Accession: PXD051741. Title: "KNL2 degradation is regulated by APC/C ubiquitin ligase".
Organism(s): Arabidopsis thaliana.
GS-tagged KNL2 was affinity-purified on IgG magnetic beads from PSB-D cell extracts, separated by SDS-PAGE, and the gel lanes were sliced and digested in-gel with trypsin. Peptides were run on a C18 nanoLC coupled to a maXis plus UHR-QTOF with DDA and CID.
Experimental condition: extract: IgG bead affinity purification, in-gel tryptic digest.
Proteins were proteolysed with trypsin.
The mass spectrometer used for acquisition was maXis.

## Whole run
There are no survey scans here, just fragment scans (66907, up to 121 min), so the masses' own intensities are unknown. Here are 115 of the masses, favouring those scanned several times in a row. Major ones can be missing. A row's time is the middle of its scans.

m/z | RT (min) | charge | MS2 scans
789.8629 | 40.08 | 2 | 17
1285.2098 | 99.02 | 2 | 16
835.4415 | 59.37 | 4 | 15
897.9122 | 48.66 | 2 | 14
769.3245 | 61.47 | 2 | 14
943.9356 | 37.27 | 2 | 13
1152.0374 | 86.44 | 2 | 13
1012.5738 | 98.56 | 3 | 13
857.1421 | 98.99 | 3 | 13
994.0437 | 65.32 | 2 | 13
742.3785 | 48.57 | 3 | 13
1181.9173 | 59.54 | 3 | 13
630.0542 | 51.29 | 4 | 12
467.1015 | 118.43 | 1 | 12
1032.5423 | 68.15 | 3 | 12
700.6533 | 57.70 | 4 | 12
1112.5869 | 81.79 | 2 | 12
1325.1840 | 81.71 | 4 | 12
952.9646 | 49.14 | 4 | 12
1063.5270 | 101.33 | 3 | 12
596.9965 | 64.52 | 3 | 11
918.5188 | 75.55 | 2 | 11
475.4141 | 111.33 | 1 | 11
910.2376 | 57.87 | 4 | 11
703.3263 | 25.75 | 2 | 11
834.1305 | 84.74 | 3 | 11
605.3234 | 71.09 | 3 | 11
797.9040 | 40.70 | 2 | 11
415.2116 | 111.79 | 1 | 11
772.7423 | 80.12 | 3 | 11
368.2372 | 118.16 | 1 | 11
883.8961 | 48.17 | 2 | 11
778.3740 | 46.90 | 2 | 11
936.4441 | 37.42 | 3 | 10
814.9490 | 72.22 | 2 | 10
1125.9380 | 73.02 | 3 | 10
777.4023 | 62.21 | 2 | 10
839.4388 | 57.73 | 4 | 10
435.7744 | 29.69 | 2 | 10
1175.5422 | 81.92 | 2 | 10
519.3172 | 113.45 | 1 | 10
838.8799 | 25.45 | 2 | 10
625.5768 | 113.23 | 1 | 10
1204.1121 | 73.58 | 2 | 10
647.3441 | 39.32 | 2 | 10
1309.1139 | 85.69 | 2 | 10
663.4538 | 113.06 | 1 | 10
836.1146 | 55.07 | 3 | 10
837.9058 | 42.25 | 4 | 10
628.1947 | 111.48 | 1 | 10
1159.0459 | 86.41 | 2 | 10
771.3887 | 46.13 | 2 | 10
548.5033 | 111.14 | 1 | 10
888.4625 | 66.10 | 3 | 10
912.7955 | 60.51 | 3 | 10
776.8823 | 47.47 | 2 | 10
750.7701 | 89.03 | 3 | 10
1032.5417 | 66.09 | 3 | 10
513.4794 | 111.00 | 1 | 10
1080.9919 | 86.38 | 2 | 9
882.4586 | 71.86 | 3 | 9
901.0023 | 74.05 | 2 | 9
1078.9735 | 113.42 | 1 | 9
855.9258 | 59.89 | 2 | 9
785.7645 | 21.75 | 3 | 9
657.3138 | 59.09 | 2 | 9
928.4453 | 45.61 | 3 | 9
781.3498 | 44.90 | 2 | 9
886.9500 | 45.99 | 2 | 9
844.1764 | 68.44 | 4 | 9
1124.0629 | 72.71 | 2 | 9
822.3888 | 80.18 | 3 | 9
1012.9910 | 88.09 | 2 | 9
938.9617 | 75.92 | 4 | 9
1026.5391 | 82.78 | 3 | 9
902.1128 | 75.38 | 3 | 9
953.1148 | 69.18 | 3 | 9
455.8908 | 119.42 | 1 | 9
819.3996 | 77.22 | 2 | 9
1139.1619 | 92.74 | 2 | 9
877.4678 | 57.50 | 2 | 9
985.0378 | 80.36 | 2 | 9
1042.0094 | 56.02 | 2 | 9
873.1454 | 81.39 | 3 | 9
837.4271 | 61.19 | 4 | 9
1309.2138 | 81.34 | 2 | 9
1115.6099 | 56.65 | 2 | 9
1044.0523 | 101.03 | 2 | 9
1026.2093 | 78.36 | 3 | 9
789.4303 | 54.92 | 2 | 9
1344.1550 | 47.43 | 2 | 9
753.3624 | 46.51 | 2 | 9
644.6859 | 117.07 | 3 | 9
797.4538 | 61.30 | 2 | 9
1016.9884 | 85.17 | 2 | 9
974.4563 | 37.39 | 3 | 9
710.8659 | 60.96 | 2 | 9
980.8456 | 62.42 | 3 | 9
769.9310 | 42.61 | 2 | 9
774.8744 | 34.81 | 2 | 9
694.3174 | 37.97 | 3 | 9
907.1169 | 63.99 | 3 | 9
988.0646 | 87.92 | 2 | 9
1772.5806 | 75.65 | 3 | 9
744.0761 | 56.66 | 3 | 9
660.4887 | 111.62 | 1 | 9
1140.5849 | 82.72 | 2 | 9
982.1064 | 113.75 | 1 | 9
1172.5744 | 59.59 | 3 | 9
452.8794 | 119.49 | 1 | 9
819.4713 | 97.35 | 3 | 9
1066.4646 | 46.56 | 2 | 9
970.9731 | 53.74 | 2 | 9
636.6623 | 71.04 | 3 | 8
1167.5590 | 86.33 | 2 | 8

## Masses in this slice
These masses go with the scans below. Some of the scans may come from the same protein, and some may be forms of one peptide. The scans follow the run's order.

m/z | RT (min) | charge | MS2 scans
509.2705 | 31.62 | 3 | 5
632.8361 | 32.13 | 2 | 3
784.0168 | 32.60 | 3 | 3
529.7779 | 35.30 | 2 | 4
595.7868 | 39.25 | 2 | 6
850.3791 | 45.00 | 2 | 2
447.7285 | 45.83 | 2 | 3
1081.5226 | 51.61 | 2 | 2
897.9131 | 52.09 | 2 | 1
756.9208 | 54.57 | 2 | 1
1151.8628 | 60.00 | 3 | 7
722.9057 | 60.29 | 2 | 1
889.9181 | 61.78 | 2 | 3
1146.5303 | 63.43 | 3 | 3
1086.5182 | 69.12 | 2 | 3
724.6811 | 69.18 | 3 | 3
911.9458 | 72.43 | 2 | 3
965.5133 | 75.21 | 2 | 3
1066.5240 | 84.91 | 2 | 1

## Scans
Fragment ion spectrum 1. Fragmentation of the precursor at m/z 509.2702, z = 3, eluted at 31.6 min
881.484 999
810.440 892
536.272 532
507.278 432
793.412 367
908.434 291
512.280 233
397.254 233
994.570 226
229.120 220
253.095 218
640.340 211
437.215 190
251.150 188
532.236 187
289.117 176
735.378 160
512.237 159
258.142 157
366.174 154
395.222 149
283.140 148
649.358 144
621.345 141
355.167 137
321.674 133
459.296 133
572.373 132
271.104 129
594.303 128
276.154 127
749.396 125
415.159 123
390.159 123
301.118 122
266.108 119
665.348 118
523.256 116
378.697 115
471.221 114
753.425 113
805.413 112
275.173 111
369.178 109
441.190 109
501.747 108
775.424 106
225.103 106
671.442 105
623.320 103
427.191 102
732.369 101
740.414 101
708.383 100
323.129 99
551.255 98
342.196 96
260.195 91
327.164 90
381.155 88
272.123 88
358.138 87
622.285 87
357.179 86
Assigned peaks: y2 +LK at 260.195, y3 +H at 397.254, y4 +D at 512.280, y5 +Q at 640.340, y6 +L at 753.425, y7 +G at 810.440, y8 +A at 881.484, y9 +L at 994.570, b6 at 532.236, y5-NH3 at 623.320, y7-NH3 at 793.412, b5-H2O at 427.191, int. LQD at 357.179, int. DHL at 366.174
Peptide: VGSSNSLAGLQDHLK (99%)

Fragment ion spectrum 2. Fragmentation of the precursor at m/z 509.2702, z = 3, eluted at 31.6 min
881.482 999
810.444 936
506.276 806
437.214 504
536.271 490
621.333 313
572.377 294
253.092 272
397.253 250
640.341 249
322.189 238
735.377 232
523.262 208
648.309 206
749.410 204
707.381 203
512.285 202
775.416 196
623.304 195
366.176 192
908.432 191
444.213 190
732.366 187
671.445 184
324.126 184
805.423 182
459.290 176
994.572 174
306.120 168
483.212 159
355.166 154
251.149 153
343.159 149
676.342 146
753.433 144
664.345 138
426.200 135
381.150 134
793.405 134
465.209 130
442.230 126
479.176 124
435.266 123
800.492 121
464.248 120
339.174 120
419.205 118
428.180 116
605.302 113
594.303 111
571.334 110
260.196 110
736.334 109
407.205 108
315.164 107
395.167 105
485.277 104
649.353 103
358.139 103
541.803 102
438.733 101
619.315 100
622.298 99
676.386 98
The same precursor as scan 1 and at about the same time. Shared peaks include scan 1's y2, y3, y4, y5, y6, y7, y8 and y9.
Assigned peaks: y2 +LK at 260.196, y3 +H at 397.253, y4 +D at 512.285, y5 +Q at 640.341, y6 +L at 753.433, y7 +G at 810.444, y8 +A at 881.482, y9 +L at 994.572, y5-NH3 at 623.304, y7-NH3 at 793.405, y13-H2O^2+ at 676.342, b5-NH3 at 428.180, int. NSL at 315.164, int. DHL at 366.176, int. QDH at 381.150
Peptide: VGSSNSLAGLQDHLK (99%)

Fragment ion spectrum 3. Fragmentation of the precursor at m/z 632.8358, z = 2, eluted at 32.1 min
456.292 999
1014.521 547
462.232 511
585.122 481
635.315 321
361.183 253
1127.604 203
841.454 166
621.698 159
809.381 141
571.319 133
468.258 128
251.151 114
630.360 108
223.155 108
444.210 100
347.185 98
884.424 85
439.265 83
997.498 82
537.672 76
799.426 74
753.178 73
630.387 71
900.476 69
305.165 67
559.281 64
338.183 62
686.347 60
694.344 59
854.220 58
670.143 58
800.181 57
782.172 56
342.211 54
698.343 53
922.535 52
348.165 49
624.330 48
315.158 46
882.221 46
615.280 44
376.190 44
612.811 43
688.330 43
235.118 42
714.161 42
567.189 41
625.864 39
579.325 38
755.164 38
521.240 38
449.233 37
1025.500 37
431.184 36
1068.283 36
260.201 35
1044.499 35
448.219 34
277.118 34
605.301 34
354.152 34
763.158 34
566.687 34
Assigned peaks: y4 at 456.292, y5 +D at 571.319, y6 +D at 686.347, y7 +L at 799.426, y8 +T at 900.476, y9 +N at 1014.521, y10 +L at 1127.604, b2 +HL at 251.151, b5 +NTL at 579.325, b6 +D at 694.344, b7 +D at 809.381, y3-NH3 at 342.211, y4-NH3 at 439.265, y9-NH3 at 997.498, b3-H2O at 347.185, b3-NH3 at 348.165, a2 at 223.155, int. NTLD at 444.210
Peptide: HLNTLDDPLAR (99%)

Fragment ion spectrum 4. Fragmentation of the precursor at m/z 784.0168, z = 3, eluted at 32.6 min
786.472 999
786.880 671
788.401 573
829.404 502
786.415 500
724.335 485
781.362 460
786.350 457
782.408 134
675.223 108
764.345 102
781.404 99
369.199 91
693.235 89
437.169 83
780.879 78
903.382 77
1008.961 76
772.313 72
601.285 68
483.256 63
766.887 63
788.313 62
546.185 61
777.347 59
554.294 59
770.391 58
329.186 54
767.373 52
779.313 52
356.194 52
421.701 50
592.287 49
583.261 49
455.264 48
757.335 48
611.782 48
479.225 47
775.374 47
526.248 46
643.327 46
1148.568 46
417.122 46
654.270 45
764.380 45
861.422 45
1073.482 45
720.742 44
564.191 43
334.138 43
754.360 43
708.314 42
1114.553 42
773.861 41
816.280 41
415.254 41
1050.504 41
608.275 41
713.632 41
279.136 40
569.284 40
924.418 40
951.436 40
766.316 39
Assigned peaks: y3 +GHR at 369.199, y6 +HSD at 708.314, y9 +TQI at 1050.504, y10^2+ +D at 583.261, y11^2+ +G at 611.782, y13^2+ +PQ at 724.335, y14^2+ +L at 780.879, y15^2+ +P at 829.404, y17^2+ +DE at 951.436, y18^2+ +D at 1008.961, y19^2+ +E at 1073.482, b3 +GFE at 334.138, b5 +DD at 564.191, b6 +E at 693.235, b8 +PL at 903.382, b5-H2O at 546.185, b6-H2O at 675.223
Peptide: GFEDDEPLPQGDTQIHSDGHR (99%)

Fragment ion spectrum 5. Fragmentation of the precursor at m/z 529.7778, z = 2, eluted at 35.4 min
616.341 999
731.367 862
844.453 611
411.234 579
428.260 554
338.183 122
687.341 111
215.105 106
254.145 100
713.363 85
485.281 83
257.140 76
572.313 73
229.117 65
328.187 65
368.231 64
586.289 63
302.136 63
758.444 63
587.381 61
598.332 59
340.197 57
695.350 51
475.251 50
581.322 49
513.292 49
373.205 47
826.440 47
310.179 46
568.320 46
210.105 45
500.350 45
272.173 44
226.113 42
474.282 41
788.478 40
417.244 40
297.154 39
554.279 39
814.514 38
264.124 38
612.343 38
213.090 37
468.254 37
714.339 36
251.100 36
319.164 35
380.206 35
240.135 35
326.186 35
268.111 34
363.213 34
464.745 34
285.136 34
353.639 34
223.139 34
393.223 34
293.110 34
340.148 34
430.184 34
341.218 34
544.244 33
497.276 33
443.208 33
Assigned peaks: y4 at 428.260, y6 +ST at 616.341, y7 +D at 731.367, y8 +L at 844.453, b2 +DV at 215.105, b3 +L at 328.187, b4 +D at 443.208, y4-NH3 at 411.234, y6-H2O at 598.332, y7-H2O at 713.363, y7-NH3 at 714.339, y8-H2O at 826.440, b3-H2O at 310.179, int. LD at 229.117
Peptide: DVLDSTPGVR (90%)

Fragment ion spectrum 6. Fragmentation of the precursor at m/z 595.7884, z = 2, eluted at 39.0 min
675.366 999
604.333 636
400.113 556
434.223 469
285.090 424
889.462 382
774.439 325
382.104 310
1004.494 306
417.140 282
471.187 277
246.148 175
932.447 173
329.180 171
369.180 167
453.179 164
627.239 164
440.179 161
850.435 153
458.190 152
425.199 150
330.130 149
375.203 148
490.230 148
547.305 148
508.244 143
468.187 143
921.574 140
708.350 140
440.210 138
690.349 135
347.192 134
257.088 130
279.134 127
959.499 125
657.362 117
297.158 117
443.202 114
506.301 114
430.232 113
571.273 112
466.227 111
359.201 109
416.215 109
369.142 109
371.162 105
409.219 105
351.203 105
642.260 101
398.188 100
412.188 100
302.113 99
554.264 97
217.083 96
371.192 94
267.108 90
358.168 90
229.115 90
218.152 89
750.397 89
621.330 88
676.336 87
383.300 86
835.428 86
Assigned peaks: y2 +AK at 218.152, y3 +E at 347.192, y4 +S at 434.223, y5 +L at 547.305, y6 +G at 604.333, y7 +A at 675.366, y8 +V at 774.439, y9 +D at 889.462, y10 +D at 1004.494, b2 +WD at 302.113, b3 +D at 417.140, y3-H2O at 329.180, y4-H2O at 416.215, y7-H2O at 657.362, int. DDV at 330.130
Peptide: WDDVAGLSEAK (99%)

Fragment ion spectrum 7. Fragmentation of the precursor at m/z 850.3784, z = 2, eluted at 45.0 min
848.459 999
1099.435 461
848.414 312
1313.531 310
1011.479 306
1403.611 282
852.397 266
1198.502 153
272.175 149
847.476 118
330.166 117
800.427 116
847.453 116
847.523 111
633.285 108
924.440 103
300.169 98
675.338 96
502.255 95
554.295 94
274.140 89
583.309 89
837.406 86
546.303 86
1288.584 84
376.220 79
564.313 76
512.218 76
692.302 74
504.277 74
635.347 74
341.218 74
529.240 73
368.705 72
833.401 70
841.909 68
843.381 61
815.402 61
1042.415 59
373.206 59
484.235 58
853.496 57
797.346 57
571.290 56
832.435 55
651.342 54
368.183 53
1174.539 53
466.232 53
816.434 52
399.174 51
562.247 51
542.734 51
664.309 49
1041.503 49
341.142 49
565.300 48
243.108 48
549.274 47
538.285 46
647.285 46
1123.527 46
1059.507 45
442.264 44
Assigned peaks: y4 at 562.247, y5 +A at 633.285, y8 +DMY at 1042.415, y9 +G at 1099.435, y10 +V at 1198.502, y11 +D at 1313.531, b3 +TAT at 274.140, b5 +ID at 502.255, b5-H2O at 484.235, b6-H2O at 583.309, int. TID at 330.166
Peptide: TATIDVGDMYAEEER (99%)

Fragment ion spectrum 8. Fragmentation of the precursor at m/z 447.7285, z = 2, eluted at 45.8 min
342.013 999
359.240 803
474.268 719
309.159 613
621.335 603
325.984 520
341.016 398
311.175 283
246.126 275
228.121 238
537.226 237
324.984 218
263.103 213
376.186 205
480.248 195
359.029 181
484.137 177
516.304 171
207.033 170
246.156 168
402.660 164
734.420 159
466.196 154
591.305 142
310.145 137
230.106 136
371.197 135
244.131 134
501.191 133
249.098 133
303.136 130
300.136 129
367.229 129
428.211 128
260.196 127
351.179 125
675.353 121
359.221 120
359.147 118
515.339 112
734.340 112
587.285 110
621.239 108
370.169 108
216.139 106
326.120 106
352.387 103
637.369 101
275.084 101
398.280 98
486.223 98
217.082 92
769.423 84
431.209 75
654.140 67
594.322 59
Assigned peaks: y2 +AR at 246.156, y3 +L at 359.240, y4 +D at 474.268, y5 +F at 621.335, y5^2+ at 311.175, y6 +L at 734.420, a2 at 246.126, int. LFD at 376.186
Peptide: C(cam)LFDLAR (98%)

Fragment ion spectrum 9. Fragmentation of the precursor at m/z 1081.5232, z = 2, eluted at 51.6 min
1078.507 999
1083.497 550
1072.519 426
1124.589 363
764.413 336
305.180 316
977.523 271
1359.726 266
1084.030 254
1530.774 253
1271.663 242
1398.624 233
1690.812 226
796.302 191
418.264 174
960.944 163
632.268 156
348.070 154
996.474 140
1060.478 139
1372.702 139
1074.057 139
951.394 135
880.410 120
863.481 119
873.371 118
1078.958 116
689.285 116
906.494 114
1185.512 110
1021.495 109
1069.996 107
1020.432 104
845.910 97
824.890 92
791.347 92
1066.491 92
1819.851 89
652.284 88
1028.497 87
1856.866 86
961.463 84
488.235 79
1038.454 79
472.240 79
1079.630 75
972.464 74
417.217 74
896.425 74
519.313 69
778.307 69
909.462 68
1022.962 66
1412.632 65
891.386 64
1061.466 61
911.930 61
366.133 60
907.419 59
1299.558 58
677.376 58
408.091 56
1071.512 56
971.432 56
Assigned peaks: y3 +ASK at 305.180, y4 +L at 418.264, y5 +T at 519.313, y7 +SA at 677.376, y8 +S at 764.413, y9 +V at 863.481, y10 +N at 977.523, y11 +F at 1124.589, y12 +F at 1271.663, y13 +T at 1372.702, y15 +GT at 1530.774, y16 +C(cam) at 1690.812, y16^2+ at 845.910, y17 +E at 1819.851, y18^2+ +T at 960.944, y19^2+ +A at 996.474, b5 at 472.240, b6 +C(cam) at 632.268, b7 +G at 689.285, b9 +TT at 891.386, b10 +F at 1038.454, b11 +F at 1185.512, b12 +N at 1299.558, b13 +V at 1398.624, b9-H2O at 873.371, b10-H2O at 1020.432, p-H2O^2+ at 1072.519
Peptide: AVATEC(cam)GTTFFNVSSATLASK (99%)

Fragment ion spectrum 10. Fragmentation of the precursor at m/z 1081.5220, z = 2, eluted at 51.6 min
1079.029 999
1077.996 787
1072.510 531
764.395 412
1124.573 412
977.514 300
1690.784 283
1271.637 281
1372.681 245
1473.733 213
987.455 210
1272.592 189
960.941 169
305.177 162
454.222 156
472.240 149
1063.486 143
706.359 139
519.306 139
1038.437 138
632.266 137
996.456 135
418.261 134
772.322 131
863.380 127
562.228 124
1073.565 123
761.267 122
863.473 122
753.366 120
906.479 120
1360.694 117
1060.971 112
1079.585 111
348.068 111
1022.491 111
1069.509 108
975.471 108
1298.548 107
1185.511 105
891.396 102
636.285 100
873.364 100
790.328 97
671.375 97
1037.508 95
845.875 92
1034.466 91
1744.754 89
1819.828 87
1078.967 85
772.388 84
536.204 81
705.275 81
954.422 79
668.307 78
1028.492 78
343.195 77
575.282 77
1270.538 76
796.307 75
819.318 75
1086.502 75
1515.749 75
Same precursor as scan 9 and at about the same time. Recurring here: scan 9's y10, y11, y12, y13, y16, y17, y18^2+ and y19^2+.
Assigned peaks: y3 +ASK at 305.177, y4 +L at 418.261, y5 +T at 519.306, y8 +SSA at 764.395, y9 +V at 863.473, y10 +N at 977.514, y11 +F at 1124.573, y12 +F at 1271.637, y13 +T at 1372.681, y14 +T at 1473.733, y16 +C(cam)G at 1690.784, y17 +E at 1819.828, y18^2+ +T at 960.941, y19^2+ +A at 996.456, b4 at 343.195, b5 +E at 472.240, b6 +C(cam) at 632.266, b8 +GT at 790.328, b10 +TF at 1038.437, b11 +F at 1185.511, b17 at 1744.754, y19-H2O^2+ at 987.455, b5-H2O at 454.222, b8-H2O at 772.322, b9-H2O at 873.364, p-H2O^2+ at 1072.510
Peptide: AVATEC(cam)GTTFFNVSSATLASK (99%)

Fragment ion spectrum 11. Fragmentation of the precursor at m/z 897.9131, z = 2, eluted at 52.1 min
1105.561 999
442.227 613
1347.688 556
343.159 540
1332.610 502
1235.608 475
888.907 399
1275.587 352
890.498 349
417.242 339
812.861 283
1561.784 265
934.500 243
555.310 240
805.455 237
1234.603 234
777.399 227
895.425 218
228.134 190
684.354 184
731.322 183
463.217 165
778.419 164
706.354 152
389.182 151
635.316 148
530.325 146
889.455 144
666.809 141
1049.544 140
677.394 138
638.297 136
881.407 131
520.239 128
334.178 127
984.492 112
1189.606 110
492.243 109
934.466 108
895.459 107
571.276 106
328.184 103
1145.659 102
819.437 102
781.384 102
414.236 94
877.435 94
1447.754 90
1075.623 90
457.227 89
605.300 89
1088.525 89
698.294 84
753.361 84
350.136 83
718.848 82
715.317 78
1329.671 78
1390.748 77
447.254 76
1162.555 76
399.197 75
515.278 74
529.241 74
Assigned peaks: y3 +LER at 417.242, y5 +AM(ox) at 635.316, y6 +A at 706.354, y7 +L at 819.437, y8 +D at 934.466, y11 +PDE at 1275.587, y11^2+ at 638.297, y12 +G at 1332.610, y12^2+ at 666.809, y13^2+ +E at 731.322, y14^2+ +Y at 812.861, b3 +GLY at 334.178, b4 +E at 463.217, b5 +G at 520.239, a5 at 492.243, p-H2O^2+ at 888.907, int. YEG at 350.136
Peptide: GLYEGPDEDLAAM(ox)LER (99%)

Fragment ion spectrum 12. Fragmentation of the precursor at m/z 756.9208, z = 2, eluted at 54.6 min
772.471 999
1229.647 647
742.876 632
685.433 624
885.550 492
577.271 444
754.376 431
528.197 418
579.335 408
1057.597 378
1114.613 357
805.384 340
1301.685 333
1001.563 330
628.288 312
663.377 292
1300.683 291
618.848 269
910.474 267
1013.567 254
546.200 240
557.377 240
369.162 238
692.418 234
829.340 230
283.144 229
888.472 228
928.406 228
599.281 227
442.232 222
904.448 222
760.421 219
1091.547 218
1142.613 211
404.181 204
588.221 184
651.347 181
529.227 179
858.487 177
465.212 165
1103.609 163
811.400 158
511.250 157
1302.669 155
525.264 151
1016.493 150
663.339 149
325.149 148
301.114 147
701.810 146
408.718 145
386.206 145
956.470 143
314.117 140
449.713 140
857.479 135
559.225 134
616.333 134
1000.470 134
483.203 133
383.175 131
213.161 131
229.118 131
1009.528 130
Assigned peaks: y5 at 557.377, y7 +GA at 685.433, y8 +S at 772.471, y9 +L at 885.550, y11 +GD at 1057.597, y12 +G at 1114.613, y13 +D at 1229.647, y14 +A at 1300.683, b2 +VL at 213.161, b7 at 628.288, b11 at 956.470, int. ADGG at 301.114, y14 isotope at 1301.685
Peptide: VLADGGDLSGAVGILR (99%)

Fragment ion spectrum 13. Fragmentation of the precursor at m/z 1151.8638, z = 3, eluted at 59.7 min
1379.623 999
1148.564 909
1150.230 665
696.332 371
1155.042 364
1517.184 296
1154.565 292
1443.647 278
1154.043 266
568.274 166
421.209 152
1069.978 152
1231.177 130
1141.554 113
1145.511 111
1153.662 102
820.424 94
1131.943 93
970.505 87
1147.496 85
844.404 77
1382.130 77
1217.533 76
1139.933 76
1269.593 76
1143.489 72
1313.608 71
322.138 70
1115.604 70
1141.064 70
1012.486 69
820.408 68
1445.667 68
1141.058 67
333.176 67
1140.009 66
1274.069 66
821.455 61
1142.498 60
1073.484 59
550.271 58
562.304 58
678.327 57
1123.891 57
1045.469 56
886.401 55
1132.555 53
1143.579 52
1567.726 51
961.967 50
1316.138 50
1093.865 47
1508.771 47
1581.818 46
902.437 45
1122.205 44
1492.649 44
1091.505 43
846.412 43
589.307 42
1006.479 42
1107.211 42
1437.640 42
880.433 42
Assigned peaks: y9^2+ at 562.304, y25^2+ at 1379.623, y26^2+ +Q at 1443.647, y27^2+ +F at 1517.184, b3 +SSF at 322.138, b4 +V at 421.209, b5 +F at 568.274, b6 +Q at 696.332, b11 at 1313.608, b27^2+ at 1492.649, b6-H2O at 678.327
Peptide: SSFVFQPLDEYPTSSGGGPM(ox)DDPDVWRPPTR (60%)

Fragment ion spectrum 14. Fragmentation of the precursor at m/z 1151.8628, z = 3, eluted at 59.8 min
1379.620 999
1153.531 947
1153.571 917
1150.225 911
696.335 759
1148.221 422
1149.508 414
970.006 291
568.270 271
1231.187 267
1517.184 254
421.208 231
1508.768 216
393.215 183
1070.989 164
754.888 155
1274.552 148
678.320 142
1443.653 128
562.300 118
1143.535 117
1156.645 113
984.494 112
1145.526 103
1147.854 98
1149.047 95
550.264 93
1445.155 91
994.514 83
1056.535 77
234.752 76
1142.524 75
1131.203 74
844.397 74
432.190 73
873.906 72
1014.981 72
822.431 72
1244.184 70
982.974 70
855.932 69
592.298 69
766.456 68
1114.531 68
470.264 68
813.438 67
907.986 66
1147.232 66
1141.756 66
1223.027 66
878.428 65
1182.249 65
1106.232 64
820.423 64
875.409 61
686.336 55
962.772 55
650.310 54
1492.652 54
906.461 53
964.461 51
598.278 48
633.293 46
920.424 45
Assigned peaks: y4 at 470.264, y9^2+ at 562.300, y20^2+ at 1070.989, y23^2+ +DEY at 1274.552, y25^2+ +PL at 1379.620, y26^2+ +Q at 1443.653, y27^2+ +F at 1517.184, b4 at 421.208, b5 +F at 568.270, b6 +Q at 696.335, b8 +PL at 906.461, b27^2+ at 1492.652, b5-H2O at 550.264, b6-H2O at 678.320, a4 at 393.215
Peptide: SSFVFQPLDEYPTSSGGGPM(ox)DDPDVWRPPTR (60%)

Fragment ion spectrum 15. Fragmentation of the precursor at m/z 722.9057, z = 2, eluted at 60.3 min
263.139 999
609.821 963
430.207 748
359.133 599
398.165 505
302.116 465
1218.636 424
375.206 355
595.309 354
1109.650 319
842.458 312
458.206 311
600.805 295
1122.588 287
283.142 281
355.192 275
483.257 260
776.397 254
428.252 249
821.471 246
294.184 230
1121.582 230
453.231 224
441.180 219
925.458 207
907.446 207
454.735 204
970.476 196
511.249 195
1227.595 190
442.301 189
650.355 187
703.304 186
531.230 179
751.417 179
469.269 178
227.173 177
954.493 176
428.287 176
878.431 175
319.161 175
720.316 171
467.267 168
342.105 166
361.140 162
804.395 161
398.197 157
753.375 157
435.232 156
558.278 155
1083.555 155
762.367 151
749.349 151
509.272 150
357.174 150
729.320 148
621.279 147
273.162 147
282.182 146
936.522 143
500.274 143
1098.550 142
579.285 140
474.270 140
Assigned peaks: y2 +FK at 294.184, y5 +ETA at 595.309, y7 +II at 821.471, y8 +D at 936.522, y10 +GQ at 1121.582, y11 +P at 1218.636, y11^2+ at 609.821, b2 +II at 227.173, y11-H2O^2+ at 600.805, y10 isotope at 1122.588
Peptide: IIPGQDIIETAFK (99%)

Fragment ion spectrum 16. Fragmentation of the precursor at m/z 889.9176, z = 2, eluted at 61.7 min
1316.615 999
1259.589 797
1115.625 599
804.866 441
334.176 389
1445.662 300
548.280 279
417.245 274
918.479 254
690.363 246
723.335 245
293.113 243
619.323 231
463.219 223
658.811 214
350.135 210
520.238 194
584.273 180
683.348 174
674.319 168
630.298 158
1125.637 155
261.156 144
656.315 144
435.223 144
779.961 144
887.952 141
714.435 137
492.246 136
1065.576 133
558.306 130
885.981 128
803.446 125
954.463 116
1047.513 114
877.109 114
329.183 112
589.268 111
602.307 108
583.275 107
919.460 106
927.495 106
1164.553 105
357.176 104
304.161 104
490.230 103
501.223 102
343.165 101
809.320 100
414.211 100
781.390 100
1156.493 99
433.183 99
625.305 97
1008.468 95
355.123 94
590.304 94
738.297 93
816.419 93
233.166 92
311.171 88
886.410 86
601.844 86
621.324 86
Relative to scan 11, this peptide measures about 15.99 Da lighter. Shared peaks include scan 11's b3, b4, b5 and y3. Moved by the same mass: scan 11's y5 to 619.323, y6 to 690.363, y7 to 803.446, y8 to 918.479, y11 to 1259.589.
Assigned peaks: y2 +ER at 304.161, y3 +L at 417.245, y4 +M at 548.280, y5 +A at 619.323, y6 +A at 690.363, y7 +L at 803.446, y8 +D at 918.479, y9 +E at 1047.513, y11 +PD at 1259.589, y11^2+ at 630.298, y12 +G at 1316.615, y12^2+ at 658.811, y13 +E at 1445.662, y13^2+ at 723.335, y14^2+ +Y at 804.866, b3 +GLY at 334.176, b4 +E at 463.219, b5 +G at 520.238, a4 at 435.223, a5 at 492.246, int. YE at 293.113, int. YEG at 350.135
Peptide: GLYEGPDEDLAAMLER (99%)

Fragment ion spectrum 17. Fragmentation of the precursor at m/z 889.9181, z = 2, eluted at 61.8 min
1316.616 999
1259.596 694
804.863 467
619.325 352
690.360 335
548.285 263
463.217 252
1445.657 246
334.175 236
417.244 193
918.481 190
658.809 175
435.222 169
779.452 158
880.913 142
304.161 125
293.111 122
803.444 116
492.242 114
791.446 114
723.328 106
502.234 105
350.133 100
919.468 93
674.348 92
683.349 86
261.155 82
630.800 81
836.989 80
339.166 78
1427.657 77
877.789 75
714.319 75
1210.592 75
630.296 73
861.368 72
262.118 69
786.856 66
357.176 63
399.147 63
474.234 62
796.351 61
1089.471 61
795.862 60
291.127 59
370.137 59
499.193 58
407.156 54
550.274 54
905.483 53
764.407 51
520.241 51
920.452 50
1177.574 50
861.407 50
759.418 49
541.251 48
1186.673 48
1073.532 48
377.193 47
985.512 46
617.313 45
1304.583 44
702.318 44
Same precursor as scan 16 and at about the same time. Recurring here: scan 16's y8, y11, y11^2+, y12, y12^2+, y13, y13^2+ and y14^2+.
Assigned peaks: y2 +ER at 304.161, y3 +L at 417.244, y4 +M at 548.285, y5 +A at 619.325, y6 +A at 690.360, y7 +L at 803.444, y8 +D at 918.481, y11 +PDE at 1259.596, y11^2+ at 630.296, y12 +G at 1316.616, y12^2+ at 658.809, y13 +E at 1445.657, y13^2+ at 723.328, y14^2+ +Y at 804.863, y15^2+ +L at 861.407, b3 +GLY at 334.175, b4 +E at 463.217, b5 +G at 520.241, b8 +PDE at 861.368, b10 +DL at 1089.471, y13-H2O at 1427.657, y14-H2O^2+ at 795.862, y14-NH3^2+ at 796.351, b5-H2O at 502.234, a4 at 435.222, a5 at 492.242, p-H2O^2+ at 880.913, int. YE at 293.111, int. YEG at 350.133, int. EGPD at 399.147, y11^2+ isotope at 630.800
Peptide: GLYEGPDEDLAAMLER (99%)

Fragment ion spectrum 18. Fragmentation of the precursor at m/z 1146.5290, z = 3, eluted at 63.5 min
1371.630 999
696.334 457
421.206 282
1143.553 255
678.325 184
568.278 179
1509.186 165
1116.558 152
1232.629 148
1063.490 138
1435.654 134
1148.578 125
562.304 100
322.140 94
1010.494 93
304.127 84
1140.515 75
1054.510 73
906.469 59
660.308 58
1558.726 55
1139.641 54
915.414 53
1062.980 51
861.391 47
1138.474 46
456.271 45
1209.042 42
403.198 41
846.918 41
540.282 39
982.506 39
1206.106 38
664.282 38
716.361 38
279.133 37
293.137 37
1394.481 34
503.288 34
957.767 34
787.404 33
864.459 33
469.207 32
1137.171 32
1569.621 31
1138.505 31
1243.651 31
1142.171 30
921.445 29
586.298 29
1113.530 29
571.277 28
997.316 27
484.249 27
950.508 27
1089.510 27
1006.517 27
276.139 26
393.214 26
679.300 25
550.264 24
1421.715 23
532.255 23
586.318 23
Assigned peaks: y7^2+ at 456.271, y9^2+ +PD at 562.304, y20^2+ at 1062.980, y22^2+ +EY at 1209.042, y25^2+ +PLD at 1371.630, y26^2+ +Q at 1435.654, y27^2+ +F at 1509.186, y28^2+ +V at 1558.726, b3 +SSF at 322.140, b4 +V at 421.206, b5 +F at 568.278, b6 +Q at 696.334, b8 +PL at 906.469, b3-H2O at 304.127, b4-H2O at 403.198, b5-H2O at 550.264, b6-H2O at 678.325, b6-NH3 at 679.300, a4 at 393.214, a5 at 540.282, p-H2O^3+ at 1140.515
Peptide: SSFVFQPLDEYPTSSGGGPMDDPDVWRPPTR (90%)

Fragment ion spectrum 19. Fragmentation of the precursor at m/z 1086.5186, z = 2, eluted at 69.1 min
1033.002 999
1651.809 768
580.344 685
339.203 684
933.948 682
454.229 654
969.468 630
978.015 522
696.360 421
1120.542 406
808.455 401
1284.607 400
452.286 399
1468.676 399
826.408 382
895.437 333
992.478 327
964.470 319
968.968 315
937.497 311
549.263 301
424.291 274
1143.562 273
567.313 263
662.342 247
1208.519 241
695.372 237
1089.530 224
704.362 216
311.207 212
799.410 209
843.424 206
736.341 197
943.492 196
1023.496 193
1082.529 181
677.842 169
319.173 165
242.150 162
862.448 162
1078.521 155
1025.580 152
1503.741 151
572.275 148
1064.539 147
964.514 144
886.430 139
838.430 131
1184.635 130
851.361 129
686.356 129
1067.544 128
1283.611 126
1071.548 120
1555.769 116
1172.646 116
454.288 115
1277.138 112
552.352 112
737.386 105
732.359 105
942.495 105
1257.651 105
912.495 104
Assigned peaks: y6 at 736.341, y7 +D at 851.361, y10 +DEI at 1208.519, y12 +FI at 1468.676, y16^2+ at 933.948, y17^2+ +A at 969.468, b7 at 704.362, b9 +FI at 964.514, b7-H2O at 686.356
Peptide: AYAPSTIFIDEIDSLC(cam)NSR (90%)

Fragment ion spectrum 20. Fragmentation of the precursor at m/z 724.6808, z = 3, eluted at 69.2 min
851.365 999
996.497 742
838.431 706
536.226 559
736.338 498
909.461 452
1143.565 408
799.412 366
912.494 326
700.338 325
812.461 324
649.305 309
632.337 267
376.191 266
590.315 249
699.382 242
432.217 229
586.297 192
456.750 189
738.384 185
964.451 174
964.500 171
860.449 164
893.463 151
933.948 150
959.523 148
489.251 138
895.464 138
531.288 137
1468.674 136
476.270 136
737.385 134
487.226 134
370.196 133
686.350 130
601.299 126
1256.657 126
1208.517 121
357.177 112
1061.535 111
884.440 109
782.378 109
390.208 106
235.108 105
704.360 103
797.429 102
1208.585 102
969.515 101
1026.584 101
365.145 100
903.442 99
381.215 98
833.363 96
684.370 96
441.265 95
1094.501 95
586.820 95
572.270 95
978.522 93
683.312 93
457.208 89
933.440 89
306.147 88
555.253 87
The same neutral mass as scan 19, in a different charge state and at about the same time. Shared peaks include scan 19's b7, b9, y6, y7, y10, y12 and y16^2+.
Assigned peaks: y3 +NSR at 376.191, y4 +C(cam) at 536.226, y5 +L at 649.305, y6 +S at 736.338, y7 +D at 851.365, y8 +I at 964.451, y10 +DE at 1208.517, y12 +FI at 1468.674, y16^2+ at 933.948, b2 +AY at 235.108, b3 +A at 306.147, b7 at 704.360, b9 +FI at 964.500, b11 +DE at 1208.585, y7-H2O at 833.363, y13-H2O^2+ at 782.378, b7-H2O at 686.350, b10-H2O at 1061.535, int. APST at 357.177
Peptide: AYAPSTIFIDEIDSLC(cam)NSR (99%)
Likely co-fragmented peptide: VNPNFQVLLFSATFNETVK (3+), giving y4 at 476.270, y5 at 590.315, b6 at 700.338, y6 at 737.385, b7 at 799.412, y7 at 838.431, y8 at 909.461, b8 at 912.494, y9 at 996.497, y10 at 1143.565, y11 at 1256.657

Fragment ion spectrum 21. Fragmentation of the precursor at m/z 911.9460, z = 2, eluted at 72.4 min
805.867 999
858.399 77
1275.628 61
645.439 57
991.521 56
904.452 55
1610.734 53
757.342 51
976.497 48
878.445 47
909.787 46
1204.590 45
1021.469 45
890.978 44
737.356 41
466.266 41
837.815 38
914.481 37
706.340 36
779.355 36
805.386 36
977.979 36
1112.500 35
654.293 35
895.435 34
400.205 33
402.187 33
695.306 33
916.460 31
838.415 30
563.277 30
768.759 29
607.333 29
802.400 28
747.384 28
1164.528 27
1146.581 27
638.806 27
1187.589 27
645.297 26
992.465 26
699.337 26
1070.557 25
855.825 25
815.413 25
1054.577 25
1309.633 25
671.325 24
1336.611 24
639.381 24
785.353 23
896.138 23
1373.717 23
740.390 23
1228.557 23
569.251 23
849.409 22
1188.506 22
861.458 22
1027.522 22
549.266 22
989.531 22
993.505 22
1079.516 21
Assigned peaks: y7 at 706.340, y8 +V at 805.386, y12 at 1146.581, b11 at 904.452, y13-H2O at 1275.628, y13-NH3^2+ at 638.806
Peptide: LSGGGTGFVAGNVC(cam)VGSGAR (60%)

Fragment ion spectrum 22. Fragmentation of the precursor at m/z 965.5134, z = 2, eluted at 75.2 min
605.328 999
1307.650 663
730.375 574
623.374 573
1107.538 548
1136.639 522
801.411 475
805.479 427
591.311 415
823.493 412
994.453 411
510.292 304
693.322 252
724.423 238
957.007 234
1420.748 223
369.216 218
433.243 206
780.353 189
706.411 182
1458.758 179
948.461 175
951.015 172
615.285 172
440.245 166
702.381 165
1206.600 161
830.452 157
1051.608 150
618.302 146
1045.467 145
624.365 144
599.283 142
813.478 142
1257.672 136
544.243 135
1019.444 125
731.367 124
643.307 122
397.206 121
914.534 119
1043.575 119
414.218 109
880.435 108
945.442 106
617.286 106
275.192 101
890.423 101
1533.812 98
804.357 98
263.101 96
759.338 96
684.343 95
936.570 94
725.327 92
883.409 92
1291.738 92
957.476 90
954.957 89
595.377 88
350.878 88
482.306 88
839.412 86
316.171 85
Assigned peaks: y7 at 693.322, y8 +S at 780.353, y10 +DV at 994.453, y11 +L at 1107.538, y12 +V at 1206.600, y13 +T at 1307.650, y14 +I at 1420.748, y15 +L at 1533.812, b4 at 397.206, b5 +L at 510.292, b6 +I at 623.374, b7 +T at 724.423, b8 +V at 823.493, b9 +L at 936.570, b10 +D at 1051.608, b7-H2O at 706.411, b8-H2O at 805.479, a4 at 369.216, a6 at 595.377, p-NH3^2+ at 957.007
Peptide: APLDLITVLDVSGSMDGVK (99%)

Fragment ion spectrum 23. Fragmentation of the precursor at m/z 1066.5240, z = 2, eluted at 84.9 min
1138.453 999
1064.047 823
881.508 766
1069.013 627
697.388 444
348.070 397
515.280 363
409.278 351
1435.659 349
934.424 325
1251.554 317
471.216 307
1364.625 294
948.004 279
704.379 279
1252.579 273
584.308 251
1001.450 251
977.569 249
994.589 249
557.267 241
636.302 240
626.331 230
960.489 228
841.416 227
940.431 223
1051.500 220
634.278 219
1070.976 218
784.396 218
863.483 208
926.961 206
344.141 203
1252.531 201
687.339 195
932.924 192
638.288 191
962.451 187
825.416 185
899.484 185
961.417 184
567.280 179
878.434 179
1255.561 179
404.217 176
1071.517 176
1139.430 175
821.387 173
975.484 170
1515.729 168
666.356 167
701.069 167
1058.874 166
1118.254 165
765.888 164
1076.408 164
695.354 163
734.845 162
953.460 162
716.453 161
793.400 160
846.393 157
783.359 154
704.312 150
Assigned peaks: y10 at 1138.453, y11 +L at 1251.554, y12 +I at 1364.625, y13 +A at 1435.659, b4 at 471.216, b5 +I at 584.308, b6 +I at 697.388, b8 +AI at 881.508, b9 +L at 994.589, b5-NH3 at 567.280, b8-H2O at 863.483, b9-NH3 at 977.569
Peptide: NLQDIIAILGMDELSEDDK (90%)

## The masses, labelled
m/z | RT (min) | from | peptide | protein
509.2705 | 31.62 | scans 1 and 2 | VGSSNSLAGLQDHLK | AAA1
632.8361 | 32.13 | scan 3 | HLNTLDDPLAR | AAA1
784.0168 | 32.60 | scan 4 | GFEDDEPLPQGDTQIHSDGHR | T6D22.13 (Q9LN03)
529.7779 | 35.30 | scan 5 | DVLDSTPGVR | AAA1
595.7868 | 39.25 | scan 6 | WDDVAGLSEAK | AAA1
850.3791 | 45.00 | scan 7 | TATIDVGDMYAEEER | T6D22.13 (Q9LN03)
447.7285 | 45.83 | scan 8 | C(cam)LFDLAR | AAA1
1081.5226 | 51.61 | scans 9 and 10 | AVATEC(cam)GTTFFNVSSATLASK | AAA1
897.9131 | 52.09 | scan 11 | GLYEGPDEDLAAM(ox)LER | AAA1
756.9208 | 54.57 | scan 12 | VLADGGDLSGAVGILR | T6D22.13 (Q9LN03)
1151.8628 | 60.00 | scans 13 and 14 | SSFVFQPLDEYPTSSGGGPM(ox)DDPDVWRPPTR (uncertain) | AAA1, if the peptide is right
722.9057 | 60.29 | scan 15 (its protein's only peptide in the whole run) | IIPGQDIIETAFK | Serine aminopeptidase S33 domain-containing protein (A0A654F5J5) (rests on one peptide)
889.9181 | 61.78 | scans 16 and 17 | GLYEGPDEDLAAMLER | AAA1
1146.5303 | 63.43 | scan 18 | SSFVFQPLDEYPTSSGGGPMDDPDVWRPPTR | AAA1
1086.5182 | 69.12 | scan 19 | AYAPSTIFIDEIDSLC(cam)NSR | AAA1
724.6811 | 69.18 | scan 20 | AYAPSTIFIDEIDSLC(cam)NSR | AAA1
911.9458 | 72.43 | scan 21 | LSGGGTGFVAGNVC(cam)VGSGAR (uncertain) | -
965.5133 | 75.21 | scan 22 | APLDLITVLDVSGSMDGVK | T6D22.13 (Q9LN03)
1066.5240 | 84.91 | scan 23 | NLQDIIAILGMDELSEDDK | At5g08670 (or a close relative)

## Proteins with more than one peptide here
- Scans 1, 2, 3, 5, 6, 8, 9, 10, 11, 16, 17, 18, 19 and 20: 9 peptides of Katanin p60 ATPase-containing subunit A1 (AAA1, Q9SEX2). These scans cover residues 2-16, 44-54, 99-129, 212-248, 291-311 and 322-347 of its 523 residues. Scans 13 and 14 may belong here too.
- Scans 4, 7, 12 and 22: 4 peptides of T6D22.13 (At1g08050, Q9LN03). These scans cover residues 135-155, 201-219, 424-438 and 520-535 of its 641 residues.